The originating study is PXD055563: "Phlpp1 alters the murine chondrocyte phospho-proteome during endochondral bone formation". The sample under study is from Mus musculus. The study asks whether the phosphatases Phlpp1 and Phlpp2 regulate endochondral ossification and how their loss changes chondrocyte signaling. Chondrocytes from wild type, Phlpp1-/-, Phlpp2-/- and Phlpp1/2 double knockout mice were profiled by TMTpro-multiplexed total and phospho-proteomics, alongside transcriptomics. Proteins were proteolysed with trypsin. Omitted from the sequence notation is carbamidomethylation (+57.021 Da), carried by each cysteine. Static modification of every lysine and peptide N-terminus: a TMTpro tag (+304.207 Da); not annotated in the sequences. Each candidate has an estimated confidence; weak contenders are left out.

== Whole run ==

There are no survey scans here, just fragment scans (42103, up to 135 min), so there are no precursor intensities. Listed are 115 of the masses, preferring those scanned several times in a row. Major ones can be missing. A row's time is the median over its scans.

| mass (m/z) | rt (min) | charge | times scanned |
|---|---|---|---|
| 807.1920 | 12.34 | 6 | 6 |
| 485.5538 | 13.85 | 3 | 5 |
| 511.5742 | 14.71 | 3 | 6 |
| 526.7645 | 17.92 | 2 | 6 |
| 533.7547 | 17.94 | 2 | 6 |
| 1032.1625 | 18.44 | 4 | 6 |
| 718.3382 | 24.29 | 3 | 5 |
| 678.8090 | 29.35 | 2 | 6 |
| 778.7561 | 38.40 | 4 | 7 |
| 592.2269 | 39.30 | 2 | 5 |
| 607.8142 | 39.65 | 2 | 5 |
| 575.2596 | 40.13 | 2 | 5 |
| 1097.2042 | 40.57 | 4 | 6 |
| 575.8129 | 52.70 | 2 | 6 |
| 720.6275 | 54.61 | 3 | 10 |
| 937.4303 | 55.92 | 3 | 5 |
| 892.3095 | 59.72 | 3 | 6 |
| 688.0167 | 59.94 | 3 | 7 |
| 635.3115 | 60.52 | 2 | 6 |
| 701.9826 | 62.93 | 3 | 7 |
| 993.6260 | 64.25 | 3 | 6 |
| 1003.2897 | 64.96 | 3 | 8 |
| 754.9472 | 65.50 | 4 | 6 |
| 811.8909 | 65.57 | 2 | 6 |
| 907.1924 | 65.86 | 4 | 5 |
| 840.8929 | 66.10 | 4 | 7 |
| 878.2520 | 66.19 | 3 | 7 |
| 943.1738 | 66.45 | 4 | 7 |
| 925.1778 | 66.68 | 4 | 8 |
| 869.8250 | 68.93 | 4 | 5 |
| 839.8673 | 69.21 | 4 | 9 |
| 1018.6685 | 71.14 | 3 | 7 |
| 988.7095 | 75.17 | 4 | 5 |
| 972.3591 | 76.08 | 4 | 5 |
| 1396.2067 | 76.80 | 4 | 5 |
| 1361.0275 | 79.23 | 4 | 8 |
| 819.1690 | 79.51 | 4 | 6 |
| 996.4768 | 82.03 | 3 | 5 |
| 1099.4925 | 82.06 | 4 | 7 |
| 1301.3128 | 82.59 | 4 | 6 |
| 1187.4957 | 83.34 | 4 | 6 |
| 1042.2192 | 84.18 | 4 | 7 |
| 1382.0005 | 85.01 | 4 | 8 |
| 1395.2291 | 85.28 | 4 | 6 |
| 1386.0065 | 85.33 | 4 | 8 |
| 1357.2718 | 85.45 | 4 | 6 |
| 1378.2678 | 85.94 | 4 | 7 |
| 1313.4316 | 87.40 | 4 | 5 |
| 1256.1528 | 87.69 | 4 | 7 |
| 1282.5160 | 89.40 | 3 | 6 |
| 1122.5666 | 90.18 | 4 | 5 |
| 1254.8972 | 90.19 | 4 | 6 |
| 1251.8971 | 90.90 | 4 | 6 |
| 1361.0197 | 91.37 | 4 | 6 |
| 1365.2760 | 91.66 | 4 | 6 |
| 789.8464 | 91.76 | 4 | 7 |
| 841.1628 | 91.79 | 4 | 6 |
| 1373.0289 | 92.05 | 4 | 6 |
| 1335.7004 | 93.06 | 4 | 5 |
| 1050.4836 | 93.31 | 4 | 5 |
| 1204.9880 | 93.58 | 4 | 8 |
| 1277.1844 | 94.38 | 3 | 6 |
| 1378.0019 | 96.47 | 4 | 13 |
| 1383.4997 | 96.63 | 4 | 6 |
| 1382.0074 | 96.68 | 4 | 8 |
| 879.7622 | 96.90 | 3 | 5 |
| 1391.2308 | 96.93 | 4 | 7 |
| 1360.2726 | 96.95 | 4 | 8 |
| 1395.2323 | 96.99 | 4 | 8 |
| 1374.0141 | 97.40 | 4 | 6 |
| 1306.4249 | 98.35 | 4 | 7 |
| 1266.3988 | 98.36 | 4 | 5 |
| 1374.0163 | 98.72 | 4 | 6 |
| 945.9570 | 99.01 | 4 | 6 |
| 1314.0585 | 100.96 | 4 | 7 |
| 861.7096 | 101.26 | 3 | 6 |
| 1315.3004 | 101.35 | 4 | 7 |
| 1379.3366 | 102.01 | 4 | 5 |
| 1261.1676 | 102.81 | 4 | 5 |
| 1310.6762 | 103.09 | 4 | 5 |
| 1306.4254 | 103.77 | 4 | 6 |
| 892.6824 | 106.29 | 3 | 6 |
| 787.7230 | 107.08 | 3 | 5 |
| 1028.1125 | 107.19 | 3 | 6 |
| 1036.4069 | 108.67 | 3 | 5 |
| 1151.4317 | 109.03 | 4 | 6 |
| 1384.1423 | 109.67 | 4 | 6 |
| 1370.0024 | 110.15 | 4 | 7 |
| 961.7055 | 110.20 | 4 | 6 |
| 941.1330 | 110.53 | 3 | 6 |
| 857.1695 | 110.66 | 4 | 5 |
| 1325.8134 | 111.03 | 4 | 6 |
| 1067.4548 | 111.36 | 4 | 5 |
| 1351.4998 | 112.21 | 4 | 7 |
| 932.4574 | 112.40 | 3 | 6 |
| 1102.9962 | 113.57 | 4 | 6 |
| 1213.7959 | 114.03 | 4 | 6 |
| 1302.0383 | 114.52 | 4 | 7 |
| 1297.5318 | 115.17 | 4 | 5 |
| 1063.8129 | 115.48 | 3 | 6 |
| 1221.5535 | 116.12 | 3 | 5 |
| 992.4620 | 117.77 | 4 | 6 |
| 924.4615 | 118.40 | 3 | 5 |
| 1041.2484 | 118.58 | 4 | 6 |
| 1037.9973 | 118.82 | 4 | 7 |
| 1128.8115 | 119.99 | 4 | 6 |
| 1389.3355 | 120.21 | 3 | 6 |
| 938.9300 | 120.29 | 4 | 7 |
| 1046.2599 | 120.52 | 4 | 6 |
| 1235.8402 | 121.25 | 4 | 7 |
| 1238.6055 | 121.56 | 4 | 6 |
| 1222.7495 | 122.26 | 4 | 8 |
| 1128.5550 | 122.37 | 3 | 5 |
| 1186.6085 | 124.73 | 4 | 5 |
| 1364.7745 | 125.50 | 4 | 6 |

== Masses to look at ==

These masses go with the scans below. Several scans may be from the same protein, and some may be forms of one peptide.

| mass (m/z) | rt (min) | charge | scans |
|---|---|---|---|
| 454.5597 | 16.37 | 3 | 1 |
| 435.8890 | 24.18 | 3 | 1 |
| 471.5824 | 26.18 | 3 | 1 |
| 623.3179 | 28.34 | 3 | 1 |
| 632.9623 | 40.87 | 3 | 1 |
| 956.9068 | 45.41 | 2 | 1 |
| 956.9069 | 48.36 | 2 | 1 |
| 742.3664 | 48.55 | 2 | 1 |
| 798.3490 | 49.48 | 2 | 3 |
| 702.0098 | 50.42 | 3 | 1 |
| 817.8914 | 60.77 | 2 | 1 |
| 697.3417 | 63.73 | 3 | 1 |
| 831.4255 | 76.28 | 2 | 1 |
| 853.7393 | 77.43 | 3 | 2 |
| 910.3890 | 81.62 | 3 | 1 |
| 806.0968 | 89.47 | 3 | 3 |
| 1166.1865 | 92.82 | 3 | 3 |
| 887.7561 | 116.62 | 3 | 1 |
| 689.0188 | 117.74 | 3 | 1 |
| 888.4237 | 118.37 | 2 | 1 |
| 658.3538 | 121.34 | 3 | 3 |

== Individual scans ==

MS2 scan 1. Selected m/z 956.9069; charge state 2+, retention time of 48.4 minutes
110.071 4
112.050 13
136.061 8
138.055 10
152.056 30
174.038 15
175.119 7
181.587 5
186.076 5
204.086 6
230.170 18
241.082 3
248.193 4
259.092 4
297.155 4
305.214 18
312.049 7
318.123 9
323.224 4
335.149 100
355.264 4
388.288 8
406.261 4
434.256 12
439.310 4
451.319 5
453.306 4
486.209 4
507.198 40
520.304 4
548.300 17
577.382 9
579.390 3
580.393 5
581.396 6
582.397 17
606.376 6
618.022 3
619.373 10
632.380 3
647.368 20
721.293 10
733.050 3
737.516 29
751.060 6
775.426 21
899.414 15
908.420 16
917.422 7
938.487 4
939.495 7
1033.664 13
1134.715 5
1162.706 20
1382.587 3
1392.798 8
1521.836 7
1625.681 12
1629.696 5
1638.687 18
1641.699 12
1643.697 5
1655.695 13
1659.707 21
Identified fragments: 175.119 = y1, 305.214 = intact tag, 318.123 = y2-17, 335.149 = y2, 406.261 = a1, 434.256 = b1, 507.198 = y4, 520.304 = a2, 548.300 = b2, 619.373 = a3, 647.368 = b3, 721.293 = y6, 775.426 = b4, 938.487 = b5
Peptide: ENVQYS[Phospho]SVN[Deamidated]GDCR (confidence 0.70)

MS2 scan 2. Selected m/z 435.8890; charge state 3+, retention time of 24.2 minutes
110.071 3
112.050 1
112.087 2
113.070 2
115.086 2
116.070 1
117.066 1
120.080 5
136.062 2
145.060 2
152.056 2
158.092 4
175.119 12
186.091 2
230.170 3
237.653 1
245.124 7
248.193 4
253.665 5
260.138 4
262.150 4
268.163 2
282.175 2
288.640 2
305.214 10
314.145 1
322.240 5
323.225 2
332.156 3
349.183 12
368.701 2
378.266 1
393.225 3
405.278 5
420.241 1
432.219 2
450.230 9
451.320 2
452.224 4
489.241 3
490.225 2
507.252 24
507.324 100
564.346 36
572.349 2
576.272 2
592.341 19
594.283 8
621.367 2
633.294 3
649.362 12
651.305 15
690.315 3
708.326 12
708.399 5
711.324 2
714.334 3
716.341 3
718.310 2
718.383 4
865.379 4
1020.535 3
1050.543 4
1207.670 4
Identified fragments: 112.087 = imm R-17, 120.080 = imm F, 158.092 = y1-17, 175.119 = y1, 245.124 = y4^2+, 305.214 = intact tag, 432.219 = y3, 489.241 = y4
Peptide: FLAT[Phospho]GQER (confidence 0.25)

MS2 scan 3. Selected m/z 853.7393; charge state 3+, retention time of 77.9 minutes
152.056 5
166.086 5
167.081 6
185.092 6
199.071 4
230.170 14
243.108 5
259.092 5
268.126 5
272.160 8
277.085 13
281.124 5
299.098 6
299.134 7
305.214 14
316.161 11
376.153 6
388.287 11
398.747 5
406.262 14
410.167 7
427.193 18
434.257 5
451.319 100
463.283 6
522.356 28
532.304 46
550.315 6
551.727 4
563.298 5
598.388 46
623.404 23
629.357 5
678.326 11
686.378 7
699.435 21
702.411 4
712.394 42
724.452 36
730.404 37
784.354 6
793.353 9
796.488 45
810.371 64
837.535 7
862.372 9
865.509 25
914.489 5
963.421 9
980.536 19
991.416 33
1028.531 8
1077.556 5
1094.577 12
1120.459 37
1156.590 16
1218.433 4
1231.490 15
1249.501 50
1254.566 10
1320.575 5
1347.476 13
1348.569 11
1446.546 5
Identified fragments: 167.081 = internal PS-18, 185.092 = internal PS, 243.108 = internal NQ, 281.124 = internal PSN-18, 299.134 = internal PSN, 305.214 = intact tag, 398.747 = y4^2+, 406.262 = b1, 427.193 = internal PSNQ, 451.319 = y1, 463.283 = b2, 532.304 = b3-98, 598.388 = y2, 629.357 = b4-98, 699.435 = y3, 730.404 = b5-98, 796.488 = y4, 810.371 = b5-18, 865.509 = y5-98, 914.489 = b7-98, 980.536 = y6-98, 1028.531 = b8-98, 1094.577 = y7-98, 1156.590 = b9-98, 1254.566 = b9
Peptide: TGS[Phospho]PTPSNQLNDS[Phospho]PTFK (confidence 0.55) or TGSPT[Phospho]PSNQLNDS[Phospho]PTFK (confidence 0.40)
The peaks do not settle the modification site.

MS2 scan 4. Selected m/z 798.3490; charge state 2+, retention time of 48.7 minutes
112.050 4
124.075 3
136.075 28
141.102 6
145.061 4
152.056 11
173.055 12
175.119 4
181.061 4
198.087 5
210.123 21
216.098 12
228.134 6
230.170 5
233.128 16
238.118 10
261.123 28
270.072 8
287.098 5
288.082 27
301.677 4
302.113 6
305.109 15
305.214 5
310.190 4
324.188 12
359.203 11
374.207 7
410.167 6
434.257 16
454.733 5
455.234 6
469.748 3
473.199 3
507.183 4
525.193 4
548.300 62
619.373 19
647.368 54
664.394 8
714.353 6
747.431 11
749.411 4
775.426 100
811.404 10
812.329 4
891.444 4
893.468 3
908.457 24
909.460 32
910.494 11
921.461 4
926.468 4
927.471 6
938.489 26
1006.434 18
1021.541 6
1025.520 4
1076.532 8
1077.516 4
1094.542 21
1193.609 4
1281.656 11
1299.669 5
Identified fragments: 136.075 = imm Y, 173.055 = y2-18, 228.134 = internal VQ, 287.098 = y3-18, 288.082 = y3-17, 305.109 = y3, 305.214 = intact tag, 434.257 = b1, 473.199 = y5-98, 548.300 = b2, 619.373 = a3, 647.368 = b3, 747.431 = a4, 775.426 = b4, 910.494 = a5, 921.461 = b5-17, 938.489 = b5, 1025.520 = b6, 1094.542 = b7-98, 1193.609 = b8-98
Peptide: ENVQYSS[Phospho]VNGD (confidence 0.95)

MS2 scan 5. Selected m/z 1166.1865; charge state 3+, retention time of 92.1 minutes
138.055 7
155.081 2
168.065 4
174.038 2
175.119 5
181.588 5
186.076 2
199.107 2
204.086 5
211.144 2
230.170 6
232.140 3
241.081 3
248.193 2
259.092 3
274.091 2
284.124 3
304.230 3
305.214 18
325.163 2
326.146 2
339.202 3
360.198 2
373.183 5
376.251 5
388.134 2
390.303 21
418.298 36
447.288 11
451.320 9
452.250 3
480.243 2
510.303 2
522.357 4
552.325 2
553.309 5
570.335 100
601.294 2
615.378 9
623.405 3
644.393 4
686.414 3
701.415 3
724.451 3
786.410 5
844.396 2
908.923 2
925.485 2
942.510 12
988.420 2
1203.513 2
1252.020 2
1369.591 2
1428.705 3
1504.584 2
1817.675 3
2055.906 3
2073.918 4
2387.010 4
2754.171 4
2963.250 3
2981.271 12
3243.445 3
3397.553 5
Identified fragments: 155.081 = internal GP, 175.119 = y1, 211.144 = internal PL, 232.140 = y2, 241.081 = internal EE-18, 259.092 = internal EE, 284.124 = internal PEG, 305.214 = intact tag, 339.202 = internal PLQ, 360.198 = y3, 373.183 = internal DRT, 388.134 = internal EEE, 390.303 = a1, 418.298 = b1, 480.243 = internal PEGPV, 553.309 = y5-17, 570.335 = y5, 644.393 = b3, 701.415 = b4, 786.410 = y7, 925.485 = y8-17, 942.510 = y8, 1428.705 = y12, 2055.906 = y17-18, 2073.918 = y17, 2387.010 = y20-98, 2981.271 = y26-98
Peptide: LPEGPVDS[Phospho]EDEEEEEEEIDRTDPLQGR (confidence 0.90)

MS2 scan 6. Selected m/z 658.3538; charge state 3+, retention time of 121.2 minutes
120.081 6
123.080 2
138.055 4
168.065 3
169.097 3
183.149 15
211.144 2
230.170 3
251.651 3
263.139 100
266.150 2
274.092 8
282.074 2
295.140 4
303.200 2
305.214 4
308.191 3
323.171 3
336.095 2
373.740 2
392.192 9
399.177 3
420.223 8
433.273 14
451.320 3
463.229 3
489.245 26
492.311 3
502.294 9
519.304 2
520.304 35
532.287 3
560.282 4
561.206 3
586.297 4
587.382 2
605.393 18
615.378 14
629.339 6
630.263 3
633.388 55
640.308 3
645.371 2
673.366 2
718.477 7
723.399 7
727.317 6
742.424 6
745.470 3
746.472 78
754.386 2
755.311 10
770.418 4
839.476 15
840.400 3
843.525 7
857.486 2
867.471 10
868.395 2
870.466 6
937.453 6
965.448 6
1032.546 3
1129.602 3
Identified fragments: 120.081 = imm F, 169.097 = internal PA, 183.149 = internal LP-28, 211.144 = internal LP, 263.139 = y2, 266.150 = internal PAP, 305.214 = intact tag, 323.171 = internal PPQ, 336.095 = internal S[Phospho]PA, 420.223 = internal PPPQ, 433.273 = b1, 492.311 = a2, 502.294 = b2-18, 520.304 = b2, 561.206 = internal PQS[Phospho]PA, 605.393 = a3, 615.378 = b3-18, 633.388 = b3, 718.477 = a4, 746.472 = b4, 843.525 = b5, 1032.546 = y10-98, 1129.602 = y11-98
Peptide: QSILPPPQS[Phospho]PAPIPF (confidence 0.85)

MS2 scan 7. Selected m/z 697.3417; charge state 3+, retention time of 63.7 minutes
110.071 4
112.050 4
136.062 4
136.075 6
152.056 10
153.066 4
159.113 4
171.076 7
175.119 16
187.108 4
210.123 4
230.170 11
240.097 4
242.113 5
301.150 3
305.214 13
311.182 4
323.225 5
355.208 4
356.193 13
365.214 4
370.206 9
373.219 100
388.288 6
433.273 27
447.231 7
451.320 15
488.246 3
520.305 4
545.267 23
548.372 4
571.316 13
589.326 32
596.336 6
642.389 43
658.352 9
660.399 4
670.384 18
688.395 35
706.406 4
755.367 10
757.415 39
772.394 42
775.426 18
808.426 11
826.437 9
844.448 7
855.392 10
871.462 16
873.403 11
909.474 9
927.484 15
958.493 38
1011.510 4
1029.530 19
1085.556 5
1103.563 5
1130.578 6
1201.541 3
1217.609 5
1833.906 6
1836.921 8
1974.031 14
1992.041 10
Identified fragments: 159.113 = internal VS-28, 175.119 = y1, 187.108 = internal VS, 301.150 = internal SVN, 305.214 = intact tag, 355.208 = y3-18, 356.193 = y3-17, 373.219 = y3, 433.273 = b1, 488.246 = y4, 520.305 = b2, 545.267 = y5, 589.326 = b3-98, 658.352 = y6, 688.395 = b4-98, 755.367 = y7-17, 772.394 = y7, 775.426 = b5-98, 855.392 = b5-18, 871.462 = y8, 873.403 = b5, 958.493 = y9, 1029.530 = y10, 1130.578 = y11, 1201.541 = b9-18, 1217.609 = y12
Peptide: QSS[Phospho]VSSTASVNLGDPTR (confidence 0.80) or QSSVS[Phospho]STASVNLGDPTR (confidence 0.15)
The peaks do not settle the modification site.

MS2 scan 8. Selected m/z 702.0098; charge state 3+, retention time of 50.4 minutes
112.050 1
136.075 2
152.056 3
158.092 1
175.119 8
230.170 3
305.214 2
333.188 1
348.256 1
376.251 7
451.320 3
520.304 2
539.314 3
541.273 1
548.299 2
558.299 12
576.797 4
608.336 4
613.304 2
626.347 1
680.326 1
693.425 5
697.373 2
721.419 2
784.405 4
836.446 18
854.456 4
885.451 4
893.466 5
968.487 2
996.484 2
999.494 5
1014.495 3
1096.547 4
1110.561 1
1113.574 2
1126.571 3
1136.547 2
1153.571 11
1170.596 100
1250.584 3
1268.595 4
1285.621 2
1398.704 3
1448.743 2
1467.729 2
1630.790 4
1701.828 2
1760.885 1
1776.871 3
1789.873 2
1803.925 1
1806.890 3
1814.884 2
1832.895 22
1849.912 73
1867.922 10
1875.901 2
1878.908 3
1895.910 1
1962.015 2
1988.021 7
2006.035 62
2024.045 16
Identified fragments: 136.075 = imm Y, 158.092 = y1-17, 175.119 = y1, 305.214 = intact tag, 333.188 = y3, 348.256 = a1, 376.251 = b1, 539.314 = b2, 541.273 = y5-17, 558.299 = y5, 576.797 = y11-18^2+, 608.336 = b3-98, 697.373 = y6-17, 721.419 = b4-98, 784.405 = y7-17, 836.446 = b5-98, 885.451 = y8-17, 893.466 = b6-98, 999.494 = y9-17, 1096.547 = y10-17, 1113.574 = y10, 1153.571 = y11-17, 1170.596 = y11, 1268.595 = y12-17, 1285.621 = y12, 1398.704 = y13, 1448.743 = b11-98, 1467.729 = y14-98, 1630.790 = y15-98, 1760.885 = b14-98
Peptide: AYS[Phospho]IDGPNTSRPQSAR (confidence 0.99)

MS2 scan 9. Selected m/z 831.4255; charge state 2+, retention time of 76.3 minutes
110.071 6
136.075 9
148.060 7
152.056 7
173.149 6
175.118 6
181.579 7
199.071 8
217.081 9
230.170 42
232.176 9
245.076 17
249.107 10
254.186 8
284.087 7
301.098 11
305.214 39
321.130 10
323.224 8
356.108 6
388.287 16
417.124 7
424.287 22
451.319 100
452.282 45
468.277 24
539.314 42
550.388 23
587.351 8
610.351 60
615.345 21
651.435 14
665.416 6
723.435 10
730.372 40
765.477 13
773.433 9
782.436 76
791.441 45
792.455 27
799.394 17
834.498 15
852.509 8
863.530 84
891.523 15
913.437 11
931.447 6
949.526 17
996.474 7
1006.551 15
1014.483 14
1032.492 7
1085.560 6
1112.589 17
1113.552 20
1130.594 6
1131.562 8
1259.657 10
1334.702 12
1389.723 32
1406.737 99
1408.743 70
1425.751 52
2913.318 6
Identified fragments: 136.075 = imm Y, 305.214 = intact tag, 424.287 = a1, 451.319 = y1, 452.282 = b1, 550.388 = y2, 587.351 = a2, 615.345 = b2, 651.435 = y3, 730.372 = b3, 765.477 = y4, 782.436 = precursor-98^2+, 799.394 = b4-98, 834.498 = y5-98, 913.437 = b5-98, 949.526 = y6-98, 1014.483 = b6-98, 1112.589 = y7-98, 1113.552 = b7-98
Peptide: FYDS[Phospho]NTVK (confidence 0.99)

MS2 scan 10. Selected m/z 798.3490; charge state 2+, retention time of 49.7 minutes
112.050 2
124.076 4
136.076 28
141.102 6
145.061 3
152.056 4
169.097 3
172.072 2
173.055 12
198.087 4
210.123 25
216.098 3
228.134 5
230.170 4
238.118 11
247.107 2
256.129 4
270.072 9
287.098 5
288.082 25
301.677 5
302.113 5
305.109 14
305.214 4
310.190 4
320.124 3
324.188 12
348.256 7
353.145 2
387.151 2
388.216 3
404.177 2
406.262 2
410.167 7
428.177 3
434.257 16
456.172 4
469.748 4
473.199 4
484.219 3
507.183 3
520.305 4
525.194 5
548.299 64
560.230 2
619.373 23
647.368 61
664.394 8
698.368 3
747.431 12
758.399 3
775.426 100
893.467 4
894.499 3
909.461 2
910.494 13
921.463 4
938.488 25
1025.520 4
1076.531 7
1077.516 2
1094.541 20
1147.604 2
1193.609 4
The same precursor as scan 4. Recurring here: that scan's b1, b2, b3, b4, b5, b6 and y3.
Identified fragments: 136.076 = imm Y, 172.072 = internal NG, 173.055 = y2-18, 228.134 = internal VQ, 287.098 = y3-18, 288.082 = y3-17, 305.109 = y3, 305.214 = intact tag, 387.151 = y4-17, 404.177 = y4, 406.262 = a1, 434.257 = b1, 473.199 = y5-98, 520.305 = a2, 548.299 = b2, 560.230 = y6-98, 619.373 = a3, 647.368 = b3, 747.431 = a4, 758.399 = b4-17, 775.426 = b4, 910.494 = a5, 921.463 = b5-17, 938.488 = b5, 1025.520 = b6, 1094.541 = b7-98, 1193.609 = b8-98
Peptide: ENVQYSS[Phospho]VNGD (confidence 0.98)

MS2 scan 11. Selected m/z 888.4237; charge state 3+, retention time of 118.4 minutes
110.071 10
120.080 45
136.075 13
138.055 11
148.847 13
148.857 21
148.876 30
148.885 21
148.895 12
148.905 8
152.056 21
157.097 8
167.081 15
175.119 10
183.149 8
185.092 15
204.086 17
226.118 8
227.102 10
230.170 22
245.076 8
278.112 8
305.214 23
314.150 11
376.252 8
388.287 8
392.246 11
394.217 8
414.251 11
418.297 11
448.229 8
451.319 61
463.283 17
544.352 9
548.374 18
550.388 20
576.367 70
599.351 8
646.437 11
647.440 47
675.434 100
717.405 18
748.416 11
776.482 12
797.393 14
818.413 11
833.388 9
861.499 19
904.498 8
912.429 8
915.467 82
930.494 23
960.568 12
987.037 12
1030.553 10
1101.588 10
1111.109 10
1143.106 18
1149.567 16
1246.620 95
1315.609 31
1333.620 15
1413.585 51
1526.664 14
Identified fragments: 120.080 = imm F, 175.119 = y1, 305.214 = intact tag, 392.246 = b1, 448.229 = y3, 463.283 = b2, 548.374 = a3, 576.367 = b3, 647.440 = a4, 675.434 = b4, 776.482 = b5, 818.413 = y7-98, 915.467 = y8-98, 1149.567 = y10-98, 1246.620 = y11-98
Peptide: SALVTS[Phospho]SSSLPSFPS[Phospho]TLSWSR with an M+2 precursor (confidence 0.15) or SALVTS[Phospho]SSSLPSFPSTLS[Phospho]WSR with an M+2 precursor (confidence 0.15) or SALVTS[Phospho]SSSLPSFPST[Phospho]LSWSR with an M+2 precursor (confidence 0.05) or SALVTSS[Phospho]SSLPSFPS[Phospho]TLSWSR with an M+2 precursor (confidence 0.05)
The peaks do not settle the modification site.

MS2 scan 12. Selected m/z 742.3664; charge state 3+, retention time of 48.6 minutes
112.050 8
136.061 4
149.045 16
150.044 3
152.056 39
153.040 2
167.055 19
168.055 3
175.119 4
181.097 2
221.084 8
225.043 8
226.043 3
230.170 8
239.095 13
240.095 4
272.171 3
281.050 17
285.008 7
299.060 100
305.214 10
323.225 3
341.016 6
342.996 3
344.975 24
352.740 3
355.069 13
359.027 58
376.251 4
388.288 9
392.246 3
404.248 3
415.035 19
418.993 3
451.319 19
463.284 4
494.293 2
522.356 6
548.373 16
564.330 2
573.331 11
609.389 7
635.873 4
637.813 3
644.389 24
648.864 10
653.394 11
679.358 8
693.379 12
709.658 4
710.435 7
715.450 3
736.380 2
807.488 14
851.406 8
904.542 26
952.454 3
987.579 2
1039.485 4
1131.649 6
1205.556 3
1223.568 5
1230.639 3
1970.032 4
Identified fragments: 305.214 = intact tag, 392.246 = b1, 404.248 = y5^2+, 451.319 = y1, 463.284 = b2, 494.293 = y7-18^2+, 522.356 = y2, 564.330 = b3, 609.389 = y3, 679.358 = b4, 710.435 = y4, 736.380 = b5, 807.488 = y5, 851.406 = b6, 904.542 = y6, 987.579 = y7-18, 1223.568 = b10-98
Peptide: SATDGN[Deamidated]T[Phospho]STTPPTSAK (confidence 0.90)

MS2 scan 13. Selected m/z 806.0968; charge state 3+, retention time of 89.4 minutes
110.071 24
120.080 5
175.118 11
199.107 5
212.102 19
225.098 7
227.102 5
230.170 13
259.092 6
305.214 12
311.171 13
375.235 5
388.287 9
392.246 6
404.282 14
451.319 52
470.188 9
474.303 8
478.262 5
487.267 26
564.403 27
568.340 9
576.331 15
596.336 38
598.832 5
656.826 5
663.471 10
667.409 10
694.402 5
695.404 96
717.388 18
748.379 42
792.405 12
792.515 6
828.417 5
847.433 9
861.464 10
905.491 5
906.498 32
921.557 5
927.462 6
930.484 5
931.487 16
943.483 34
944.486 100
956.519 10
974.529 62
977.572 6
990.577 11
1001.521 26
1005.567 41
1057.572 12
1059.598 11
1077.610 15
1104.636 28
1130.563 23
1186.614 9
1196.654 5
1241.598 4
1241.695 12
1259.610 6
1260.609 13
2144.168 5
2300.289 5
Identified fragments: 110.071 = imm H, 120.080 = imm F, 212.102 = internal PN, 225.098 = internal HS, 259.092 = internal EE, 305.214 = intact tag, 311.171 = internal VPN, 392.246 = b1, 451.319 = y1, 564.403 = y2, 568.340 = a3, 596.336 = b3, 656.826 = y8^2+, 663.471 = y3, 667.409 = a4, 695.404 = b4, 792.515 = y4, 828.417 = b13-98^2+, 906.498 = b6, 921.557 = y5, 977.572 = a7, 990.577 = y6-98, 1005.567 = b7, 1077.610 = y7-98, 1104.636 = b8, 1241.695 = b9
Peptide: SGFVPNVVHSS[Phospho]EEVIK (confidence 0.85) or SGFVPNVVHS[Phospho]SEEVIK (confidence 0.15)
The peaks do not settle the modification site.

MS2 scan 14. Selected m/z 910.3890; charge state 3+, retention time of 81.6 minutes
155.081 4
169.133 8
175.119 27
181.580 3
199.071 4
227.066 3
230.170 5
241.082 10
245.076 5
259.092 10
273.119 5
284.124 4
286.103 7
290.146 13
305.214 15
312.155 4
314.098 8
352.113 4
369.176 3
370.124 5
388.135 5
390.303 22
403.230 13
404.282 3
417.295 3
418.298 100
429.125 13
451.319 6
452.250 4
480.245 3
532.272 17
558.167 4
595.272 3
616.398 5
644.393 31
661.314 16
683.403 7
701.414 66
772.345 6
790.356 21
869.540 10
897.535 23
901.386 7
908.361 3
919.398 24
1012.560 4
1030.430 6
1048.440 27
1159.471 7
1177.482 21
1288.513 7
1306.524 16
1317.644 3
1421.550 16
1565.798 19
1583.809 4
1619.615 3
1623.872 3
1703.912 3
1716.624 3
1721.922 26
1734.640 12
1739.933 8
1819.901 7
Relative to scan 5, the neutral mass is about 767.39 Da lighter. The peaks in common include scan 5's b1, b3, b4 and y1. Moved by the same mass: scan 5's y12 to 661.314 (y5 here), y17 to 1306.524 (y10 here).
Identified fragments: 155.081 = internal GP, 175.119 = y1, 227.066 = internal ED-18, 241.082 = internal EE-18, 245.076 = internal ED, 259.092 = internal EE, 273.119 = y2-17, 284.124 = internal PEG, 290.146 = y2, 305.214 = intact tag, 312.155 = internal PVD, 369.176 = internal GPVD, 370.124 = internal EEE-18, 388.135 = internal EEE, 390.303 = a1, 403.230 = y3, 418.298 = b1, 480.245 = internal PEGPV, 532.272 = y4, 595.272 = internal PEGPVD, 616.398 = a3, 644.393 = b3, 661.314 = y5, 683.403 = b4-18, 701.414 = b4, 772.345 = y6-18, 790.356 = y6, 869.540 = a6, 897.535 = b6, 901.386 = y7-18, 919.398 = y7, 1012.560 = b7, 1030.430 = y8-18, 1048.440 = y8, 1159.471 = y9-18, 1177.482 = y9, 1288.513 = y10-18, 1306.524 = y10, 1421.550 = y11, 1619.615 = y13-98, 1734.640 = y14-98
Peptide: LPEGPVDS[Phospho]EDEEEEEEEIDR (confidence 0.99)

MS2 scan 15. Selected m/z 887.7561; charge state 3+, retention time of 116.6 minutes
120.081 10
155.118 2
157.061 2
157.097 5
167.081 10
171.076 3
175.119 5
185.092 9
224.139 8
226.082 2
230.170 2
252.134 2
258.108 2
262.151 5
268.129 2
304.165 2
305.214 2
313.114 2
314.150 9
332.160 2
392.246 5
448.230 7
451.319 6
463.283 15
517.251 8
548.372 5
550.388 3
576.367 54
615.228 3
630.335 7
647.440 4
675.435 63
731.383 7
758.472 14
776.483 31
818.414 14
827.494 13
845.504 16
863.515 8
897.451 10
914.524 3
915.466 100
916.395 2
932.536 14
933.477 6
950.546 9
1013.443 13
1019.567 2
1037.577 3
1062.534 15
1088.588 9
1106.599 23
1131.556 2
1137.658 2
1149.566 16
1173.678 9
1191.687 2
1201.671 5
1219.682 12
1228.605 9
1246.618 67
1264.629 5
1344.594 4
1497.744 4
Identified fragments: 120.081 = imm F, 157.097 = internal PS-28, 167.081 = internal PS-18, 175.119 = y1, 185.092 = internal PS, 262.151 = y2, 305.214 = intact tag, 314.150 = internal PSF-18, 332.160 = internal PSF, 392.246 = b1, 448.230 = y3, 463.283 = b2, 517.251 = y4-98, 548.372 = a3, 576.367 = b3, 615.228 = y4, 630.335 = y5-98, 647.440 = a4, 675.435 = b4, 731.383 = y6-98, 758.472 = b5-18, 776.483 = b5, 818.414 = y7-98, 845.504 = b6-18, 863.515 = b6, 915.466 = y8-98, 916.395 = y7, 932.536 = b7-18, 950.546 = b7, 1013.443 = y8, 1019.567 = b8-18, 1037.577 = b8, 1062.534 = y9-98, 1106.599 = b9-98, 1149.566 = y10-98, 1219.682 = b10-98, 1246.618 = y11-98, 1344.594 = y11
Peptide: SALVTSSSS[Phospho]LPSFPSTLS[Phospho]WSR (confidence 0.90) or SALVTSSS[Phospho]SLPSFPSTLS[Phospho]WSR (confidence 0.05)
The peaks do not settle the modification site.

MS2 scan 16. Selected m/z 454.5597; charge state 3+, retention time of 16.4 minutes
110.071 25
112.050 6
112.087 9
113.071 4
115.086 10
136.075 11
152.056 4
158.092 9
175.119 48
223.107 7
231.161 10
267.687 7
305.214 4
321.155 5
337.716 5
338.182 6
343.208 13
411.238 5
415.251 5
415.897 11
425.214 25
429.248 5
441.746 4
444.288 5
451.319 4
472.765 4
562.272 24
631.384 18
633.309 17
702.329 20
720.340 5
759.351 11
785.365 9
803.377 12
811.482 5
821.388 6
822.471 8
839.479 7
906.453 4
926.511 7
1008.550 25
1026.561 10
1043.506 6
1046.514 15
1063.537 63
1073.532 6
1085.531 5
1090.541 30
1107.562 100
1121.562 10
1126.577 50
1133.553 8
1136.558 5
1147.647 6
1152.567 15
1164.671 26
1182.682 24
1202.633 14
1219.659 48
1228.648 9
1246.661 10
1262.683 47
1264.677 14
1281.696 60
Identified fragments: 110.071 = imm H, 112.087 = imm R-17, 136.075 = imm Y, 158.092 = y1-17, 175.119 = y1, 231.161 = b1^2+, 305.214 = intact tag, 321.155 = y2-17, 338.182 = y2, 425.214 = y3, 562.272 = y4, 631.384 = b3-98, 633.309 = y5, 702.329 = y6-98, 803.377 = y7-98, 839.479 = b5-98, 926.511 = b6-98
Peptide: RTS[Phospho]AHSYR (confidence 0.60) or RT[Phospho]SAHSYR (confidence 0.35)
The peaks do not settle the modification site.

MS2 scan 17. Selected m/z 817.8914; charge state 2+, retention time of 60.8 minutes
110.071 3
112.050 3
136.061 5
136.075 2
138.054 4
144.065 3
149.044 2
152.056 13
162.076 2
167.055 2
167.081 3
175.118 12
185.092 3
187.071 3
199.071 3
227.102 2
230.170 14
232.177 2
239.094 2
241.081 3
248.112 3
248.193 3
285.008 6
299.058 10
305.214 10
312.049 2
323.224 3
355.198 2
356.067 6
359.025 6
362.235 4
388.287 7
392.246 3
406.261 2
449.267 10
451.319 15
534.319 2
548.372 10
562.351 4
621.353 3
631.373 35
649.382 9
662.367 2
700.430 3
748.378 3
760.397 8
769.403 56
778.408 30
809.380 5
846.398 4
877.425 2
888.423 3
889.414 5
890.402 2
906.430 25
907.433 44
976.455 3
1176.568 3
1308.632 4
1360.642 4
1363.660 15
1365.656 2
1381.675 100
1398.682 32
Identified fragments: 136.075 = imm Y, 175.118 = y1, 305.214 = intact tag, 362.235 = b1, 449.267 = b2, 562.351 = b3, 631.373 = b4-98, 809.380 = y7, 888.423 = y8-18, 906.430 = y8
Peptide: GSLS[Phospho]PPSSAYER (confidence 0.99)

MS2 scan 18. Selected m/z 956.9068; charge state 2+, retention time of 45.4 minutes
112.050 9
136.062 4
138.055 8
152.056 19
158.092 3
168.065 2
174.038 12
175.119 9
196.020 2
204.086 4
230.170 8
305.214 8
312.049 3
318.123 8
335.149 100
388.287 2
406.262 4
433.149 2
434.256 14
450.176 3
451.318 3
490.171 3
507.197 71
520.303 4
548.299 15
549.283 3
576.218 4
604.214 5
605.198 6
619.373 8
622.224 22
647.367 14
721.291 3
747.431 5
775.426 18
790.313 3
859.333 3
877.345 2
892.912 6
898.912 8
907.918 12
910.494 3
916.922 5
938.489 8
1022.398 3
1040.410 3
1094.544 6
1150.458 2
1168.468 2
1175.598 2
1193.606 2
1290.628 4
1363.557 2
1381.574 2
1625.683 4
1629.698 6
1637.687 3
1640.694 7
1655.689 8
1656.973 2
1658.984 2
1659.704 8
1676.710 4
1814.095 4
Against scan 4, the neutral mass is about 317.12 Da heavier. The peaks in common include that scan's b1, b2, b3, b4 and b5. Shifted by that mass: scan 4's y3 to 622.224 (y5 here).
Identified fragments: 158.092 = y1-17, 175.119 = y1, 305.214 = intact tag, 318.123 = y2-17, 335.149 = y2, 406.262 = a1, 433.149 = y3-17, 434.256 = b1, 450.176 = y3, 490.171 = y4-17, 507.197 = y4, 520.303 = a2, 548.299 = b2, 604.214 = y5-18, 605.198 = y5-17, 619.373 = a3, 622.224 = y5, 647.367 = b3, 721.291 = y6, 747.431 = a4, 775.426 = b4, 790.313 = y7-18, 877.345 = y8-98, 907.918 = precursor-98^2+, 910.494 = a5, 938.489 = b5, 1040.410 = y9-98, 1094.544 = b7-98, 1168.468 = y10-98, 1193.606 = b8-98, 1381.574 = y12-98
Peptide: ENVQYS[Phospho]SVN[Deamidated]GDCR (confidence 0.90)

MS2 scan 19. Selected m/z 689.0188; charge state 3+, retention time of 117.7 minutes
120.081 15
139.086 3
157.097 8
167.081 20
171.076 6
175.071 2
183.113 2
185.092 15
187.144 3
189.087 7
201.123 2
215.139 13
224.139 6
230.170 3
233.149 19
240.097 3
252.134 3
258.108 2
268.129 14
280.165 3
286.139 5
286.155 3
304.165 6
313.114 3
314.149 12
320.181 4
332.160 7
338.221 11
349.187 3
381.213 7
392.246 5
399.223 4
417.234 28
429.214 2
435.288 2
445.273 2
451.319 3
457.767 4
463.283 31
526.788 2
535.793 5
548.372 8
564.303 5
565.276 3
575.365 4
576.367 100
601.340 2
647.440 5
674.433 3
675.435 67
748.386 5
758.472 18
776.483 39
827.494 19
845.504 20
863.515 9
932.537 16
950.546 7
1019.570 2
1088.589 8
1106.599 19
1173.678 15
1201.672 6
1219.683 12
Relative to scan 15, this peptide measures about 596.21 Da lighter. The peaks in common include that scan's b1, b2, b3, b4, b5, b6 and b7. Shifted by that mass: that scan's y7 to 320.181 (y3 here), y8 to 417.234 (y4 here), y11 to 748.386 (y7 here).
Identified fragments: 120.081 = imm F, 157.097 = internal PS-28, 167.081 = internal PS-18, 171.076 = internal TS-18, 175.071 = internal SS, 183.113 = internal VT-18, 185.092 = internal PS, 189.087 = internal TS, 201.123 = internal VT, 215.139 = y2-18, 233.149 = y2, 268.129 = internal PST-18, 286.139 = internal PST, 314.149 = internal PSF-18, 320.181 = y3, 332.160 = internal PSF, 392.246 = b1, 399.223 = y4-18, 417.234 = y4, 429.214 = internal PSFP, 435.288 = a2, 445.273 = b2-18, 463.283 = b2, 548.372 = a3, 564.303 = y5, 576.367 = b3, 647.440 = a4, 675.435 = b4, 748.386 = y7, 758.472 = b5-18, 776.483 = b5, 845.504 = b6-18, 863.515 = b6, 932.537 = b7-18, 950.546 = b7, 1019.570 = b8-18, 1106.599 = b9-98, 1219.683 = b10-98
Peptide: SALVTSSSS[Phospho]LPSFPSTL (confidence 0.60) or SALVTSSS[Phospho]SLPSFPSTL (confidence 0.35)
The peaks do not settle the modification site.

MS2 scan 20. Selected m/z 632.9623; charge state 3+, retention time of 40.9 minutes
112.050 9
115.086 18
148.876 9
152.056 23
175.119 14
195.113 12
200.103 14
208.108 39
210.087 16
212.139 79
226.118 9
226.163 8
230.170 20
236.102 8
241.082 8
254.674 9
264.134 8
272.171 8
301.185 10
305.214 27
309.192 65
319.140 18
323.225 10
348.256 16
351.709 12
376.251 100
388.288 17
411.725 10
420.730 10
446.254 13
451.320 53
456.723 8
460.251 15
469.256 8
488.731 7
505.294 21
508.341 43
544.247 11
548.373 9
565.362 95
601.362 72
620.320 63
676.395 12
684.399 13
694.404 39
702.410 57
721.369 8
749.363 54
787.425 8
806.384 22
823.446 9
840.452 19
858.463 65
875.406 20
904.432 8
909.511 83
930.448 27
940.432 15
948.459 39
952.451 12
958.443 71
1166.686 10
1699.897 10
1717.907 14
Identified fragments: 226.163 = y1^2+, 254.674 = y2^2+, 305.214 = intact tag, 348.256 = a1, 376.251 = b1, 451.320 = y1, 505.294 = b2, 508.341 = y2, 565.362 = y3, 620.320 = b3, 676.395 = y4-18, 694.404 = y4, 721.369 = a4, 749.363 = b4, 806.384 = b5, 823.446 = y5, 875.406 = b6-98
Peptide: AEDEGS[Phospho]TEEGGK (confidence 0.85) or AEDEGST[Phospho]EEGGK (confidence 0.10)
The peaks do not settle the modification site.

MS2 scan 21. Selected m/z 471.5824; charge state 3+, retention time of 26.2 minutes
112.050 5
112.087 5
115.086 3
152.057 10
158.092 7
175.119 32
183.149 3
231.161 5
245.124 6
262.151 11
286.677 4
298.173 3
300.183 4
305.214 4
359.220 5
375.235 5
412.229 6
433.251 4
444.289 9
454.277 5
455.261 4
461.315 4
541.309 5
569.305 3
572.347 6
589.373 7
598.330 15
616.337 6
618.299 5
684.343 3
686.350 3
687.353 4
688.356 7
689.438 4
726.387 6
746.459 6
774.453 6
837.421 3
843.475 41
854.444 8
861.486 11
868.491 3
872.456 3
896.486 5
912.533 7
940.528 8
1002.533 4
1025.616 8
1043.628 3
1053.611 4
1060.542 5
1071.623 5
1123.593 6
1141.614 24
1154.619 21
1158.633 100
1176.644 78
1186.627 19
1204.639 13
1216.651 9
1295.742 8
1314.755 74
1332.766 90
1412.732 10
Identified fragments: 112.087 = imm R-17, 158.092 = y1-17, 175.119 = y1, 231.161 = b1^2+, 245.124 = y2-17, 262.151 = y2, 286.677 = b2-17^2+, 298.173 = internal PLS, 305.214 = intact tag, 359.220 = b3^2+, 375.235 = y3, 454.277 = y4-18, 455.261 = y4-17, 461.315 = b1, 541.309 = y5-98, 572.347 = b2-17, 589.373 = b2, 598.330 = y6-98, 689.438 = a3, 726.387 = y7-98, 746.459 = a4, 774.453 = b4, 843.475 = b5-98, 854.444 = y8-98, 940.528 = b6-98, 1053.611 = b7-98, 1412.732 = precursor
Peptide: RQQGS[Phospho]PLSR (confidence 0.99)

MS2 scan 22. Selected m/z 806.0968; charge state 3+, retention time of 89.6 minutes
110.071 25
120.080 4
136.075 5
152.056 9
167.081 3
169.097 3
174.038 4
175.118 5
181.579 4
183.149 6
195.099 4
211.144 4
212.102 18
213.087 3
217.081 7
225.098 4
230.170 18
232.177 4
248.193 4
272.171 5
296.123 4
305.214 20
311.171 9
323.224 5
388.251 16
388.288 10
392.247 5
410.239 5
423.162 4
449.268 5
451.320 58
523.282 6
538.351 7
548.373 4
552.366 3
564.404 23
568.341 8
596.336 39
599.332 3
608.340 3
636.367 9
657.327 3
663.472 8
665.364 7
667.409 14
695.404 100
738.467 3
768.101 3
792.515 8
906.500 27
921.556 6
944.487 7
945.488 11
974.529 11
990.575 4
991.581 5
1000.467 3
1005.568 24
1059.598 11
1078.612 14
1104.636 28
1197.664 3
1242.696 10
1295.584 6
The same precursor as scan 13 and at about the same time. Recurring here: scan 13's b6, b7, b8, y1, y2, y3, y4 and y5.
Identified fragments: 110.071 = imm H, 120.080 = imm F, 212.102 = internal PN, 225.098 = internal HS, 305.214 = intact tag, 311.171 = internal VPN, 388.251 = y4-17^2+, 392.247 = b1, 410.239 = internal VPNV, 449.268 = b2, 451.320 = y1, 564.404 = y2, 568.341 = a3, 596.336 = b3, 663.472 = y3, 667.409 = a4, 695.404 = b4, 792.515 = y4, 906.500 = b6, 921.556 = y5, 990.575 = y6-98, 991.581 = y6-98 M+1, 1005.568 = b7, 1104.636 = b8
Peptide: SGFVPNVVHSS[Phospho]EEVIK (confidence 0.65) or SGFVPNVVHS[Phospho]SEEVIK (confidence 0.30)
The peaks do not settle the modification site.

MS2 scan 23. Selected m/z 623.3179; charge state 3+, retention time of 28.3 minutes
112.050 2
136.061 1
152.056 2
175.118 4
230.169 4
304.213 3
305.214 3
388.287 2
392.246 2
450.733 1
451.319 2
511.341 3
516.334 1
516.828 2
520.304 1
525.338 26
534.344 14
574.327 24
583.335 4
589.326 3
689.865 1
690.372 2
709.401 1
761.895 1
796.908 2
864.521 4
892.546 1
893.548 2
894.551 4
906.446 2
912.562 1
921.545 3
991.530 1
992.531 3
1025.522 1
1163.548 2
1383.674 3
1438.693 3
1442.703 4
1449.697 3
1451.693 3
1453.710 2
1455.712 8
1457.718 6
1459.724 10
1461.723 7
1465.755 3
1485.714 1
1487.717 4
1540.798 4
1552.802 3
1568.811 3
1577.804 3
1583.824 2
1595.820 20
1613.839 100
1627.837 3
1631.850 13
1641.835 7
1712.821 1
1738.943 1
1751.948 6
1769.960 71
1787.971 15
Identified fragments: 175.118 = y1, 304.213 = y2^2+, 305.214 = intact tag, 392.246 = b1, 520.304 = b2, 589.326 = b3-98, 689.865 = y9-98^2+, 690.372 = b4-98, 864.521 = y4, 906.446 = b6-98, 1163.548 = b8-98
Peptide: SQS[Phospho]TSEQEKR (confidence 0.55) or SQSTS[Phospho]EQEKR (confidence 0.20) or SQST[Phospho]SEQEKR (confidence 0.15)
The peaks do not settle the modification site.

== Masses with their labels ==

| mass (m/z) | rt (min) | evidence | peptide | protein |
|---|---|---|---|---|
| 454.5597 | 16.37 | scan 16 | RTS[Phospho]AHSYR (site uncertain) | Setd2 |
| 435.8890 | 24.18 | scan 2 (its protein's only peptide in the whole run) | FLAT[Phospho]GQER (only a guess) | Uncharacterized protein (Q6R5F1), if the peptide is right (rests on one peptide) |
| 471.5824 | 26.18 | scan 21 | RQQGS[Phospho]PLSR | Git2 |
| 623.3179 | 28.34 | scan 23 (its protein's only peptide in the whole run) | SQS[Phospho]TSEQEKR (site uncertain) | Bcr (rests on one peptide) |
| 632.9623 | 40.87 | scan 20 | AEDEGS[Phospho]TEEGGK (site uncertain) | Tceal5 |
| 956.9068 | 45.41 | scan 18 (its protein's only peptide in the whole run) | ENVQYS[Phospho]SVN[Deamidated]GDCR | Pvr (rests on one peptide) |
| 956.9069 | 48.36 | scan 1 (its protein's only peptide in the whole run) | ENVQYS[Phospho]SVN[Deamidated]GDCR (uncertain) | Pvr, if the peptide is right (rests on one peptide) |
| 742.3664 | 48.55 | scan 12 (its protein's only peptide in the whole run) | SATDGN[Deamidated]T[Phospho]STTPPTSAK | Cul4b (rests on one peptide) |
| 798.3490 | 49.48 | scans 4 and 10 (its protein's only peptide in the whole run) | ENVQYSS[Phospho]VNGD | Pvr (rests on one peptide) |
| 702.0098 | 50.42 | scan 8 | AYS[Phospho]IDGPNTSRPQSAR | Erbin |
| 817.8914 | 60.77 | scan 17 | GSLS[Phospho]PPSSAYER | Setd2 |
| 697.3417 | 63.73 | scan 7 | QSS[Phospho]VSSTASVNLGDPTR (site uncertain) | Erbin |
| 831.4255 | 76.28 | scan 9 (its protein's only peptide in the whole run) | FYDS[Phospho]NTVK | Pak2 (rests on one peptide) |
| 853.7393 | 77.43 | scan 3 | TGS[Phospho]PTPSNQLNDS[Phospho]PTFK (site uncertain) | Setd2 |
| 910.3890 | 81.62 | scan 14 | LPEGPVDS[Phospho]EDEEEEEEEIDR | Rapgef6 |
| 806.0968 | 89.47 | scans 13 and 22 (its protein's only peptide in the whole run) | SGFVPNVVHSS[Phospho]EEVIK (site uncertain) | Rab39b (rests on one peptide) |
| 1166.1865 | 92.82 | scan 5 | LPEGPVDS[Phospho]EDEEEEEEEIDRTDPLQGR | Rapgef6 |
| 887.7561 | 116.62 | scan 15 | SALVTSSSS[Phospho]LPSFPSTLS[Phospho]WSR (site uncertain) | Git2 |
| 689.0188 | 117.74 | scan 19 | SALVTSSSS[Phospho]LPSFPSTL (site uncertain) | Git2 |
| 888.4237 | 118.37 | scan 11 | SALVTS[Phospho]SSSLPSFPS[Phospho]TLSWSR with an M+2 precursor (only a guess) | Git2, if the peptide is right |
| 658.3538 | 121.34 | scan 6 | QSILPPPQS[Phospho]PAPIPF | Eps8l2 |

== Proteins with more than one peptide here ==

- Scans 3, 16 and 17: 3 peptides of Histone-lysine N-methyltransferase SETD2 (Setd2, E9Q5F9). These scans cover residues 473-480, 612-628 and 2052-2063 of its 2537 residues.
- Scans 4, 10 and 18: 2 peptides of Tumor-associated glycoprotein E4 (Pvr, Q60977). These scans cover residues 394-406 of its 415 residues. Scan 1 may belong here too.
- Scans 5 and 14: 2 peptides of Rap guanine nucleotide exchange factor (GEF) 6 (Rapgef6, Q5NCJ1). These scans cover residues 223-249 of its 1609 residues.
- Scans 7 and 8: 2 peptides of Erbin (Erbin, Q80TH2). These scans cover residues 1075-1091 and 1123-1138 of its 1402 residues.
- Scans 15, 19 and 21: 3 peptides of ARF GTPase-activating protein GIT2 (Git2, Q9JLQ2). These scans cover residues 355-363 and 500-520 of its 708 residues. Scan 11 may belong here too.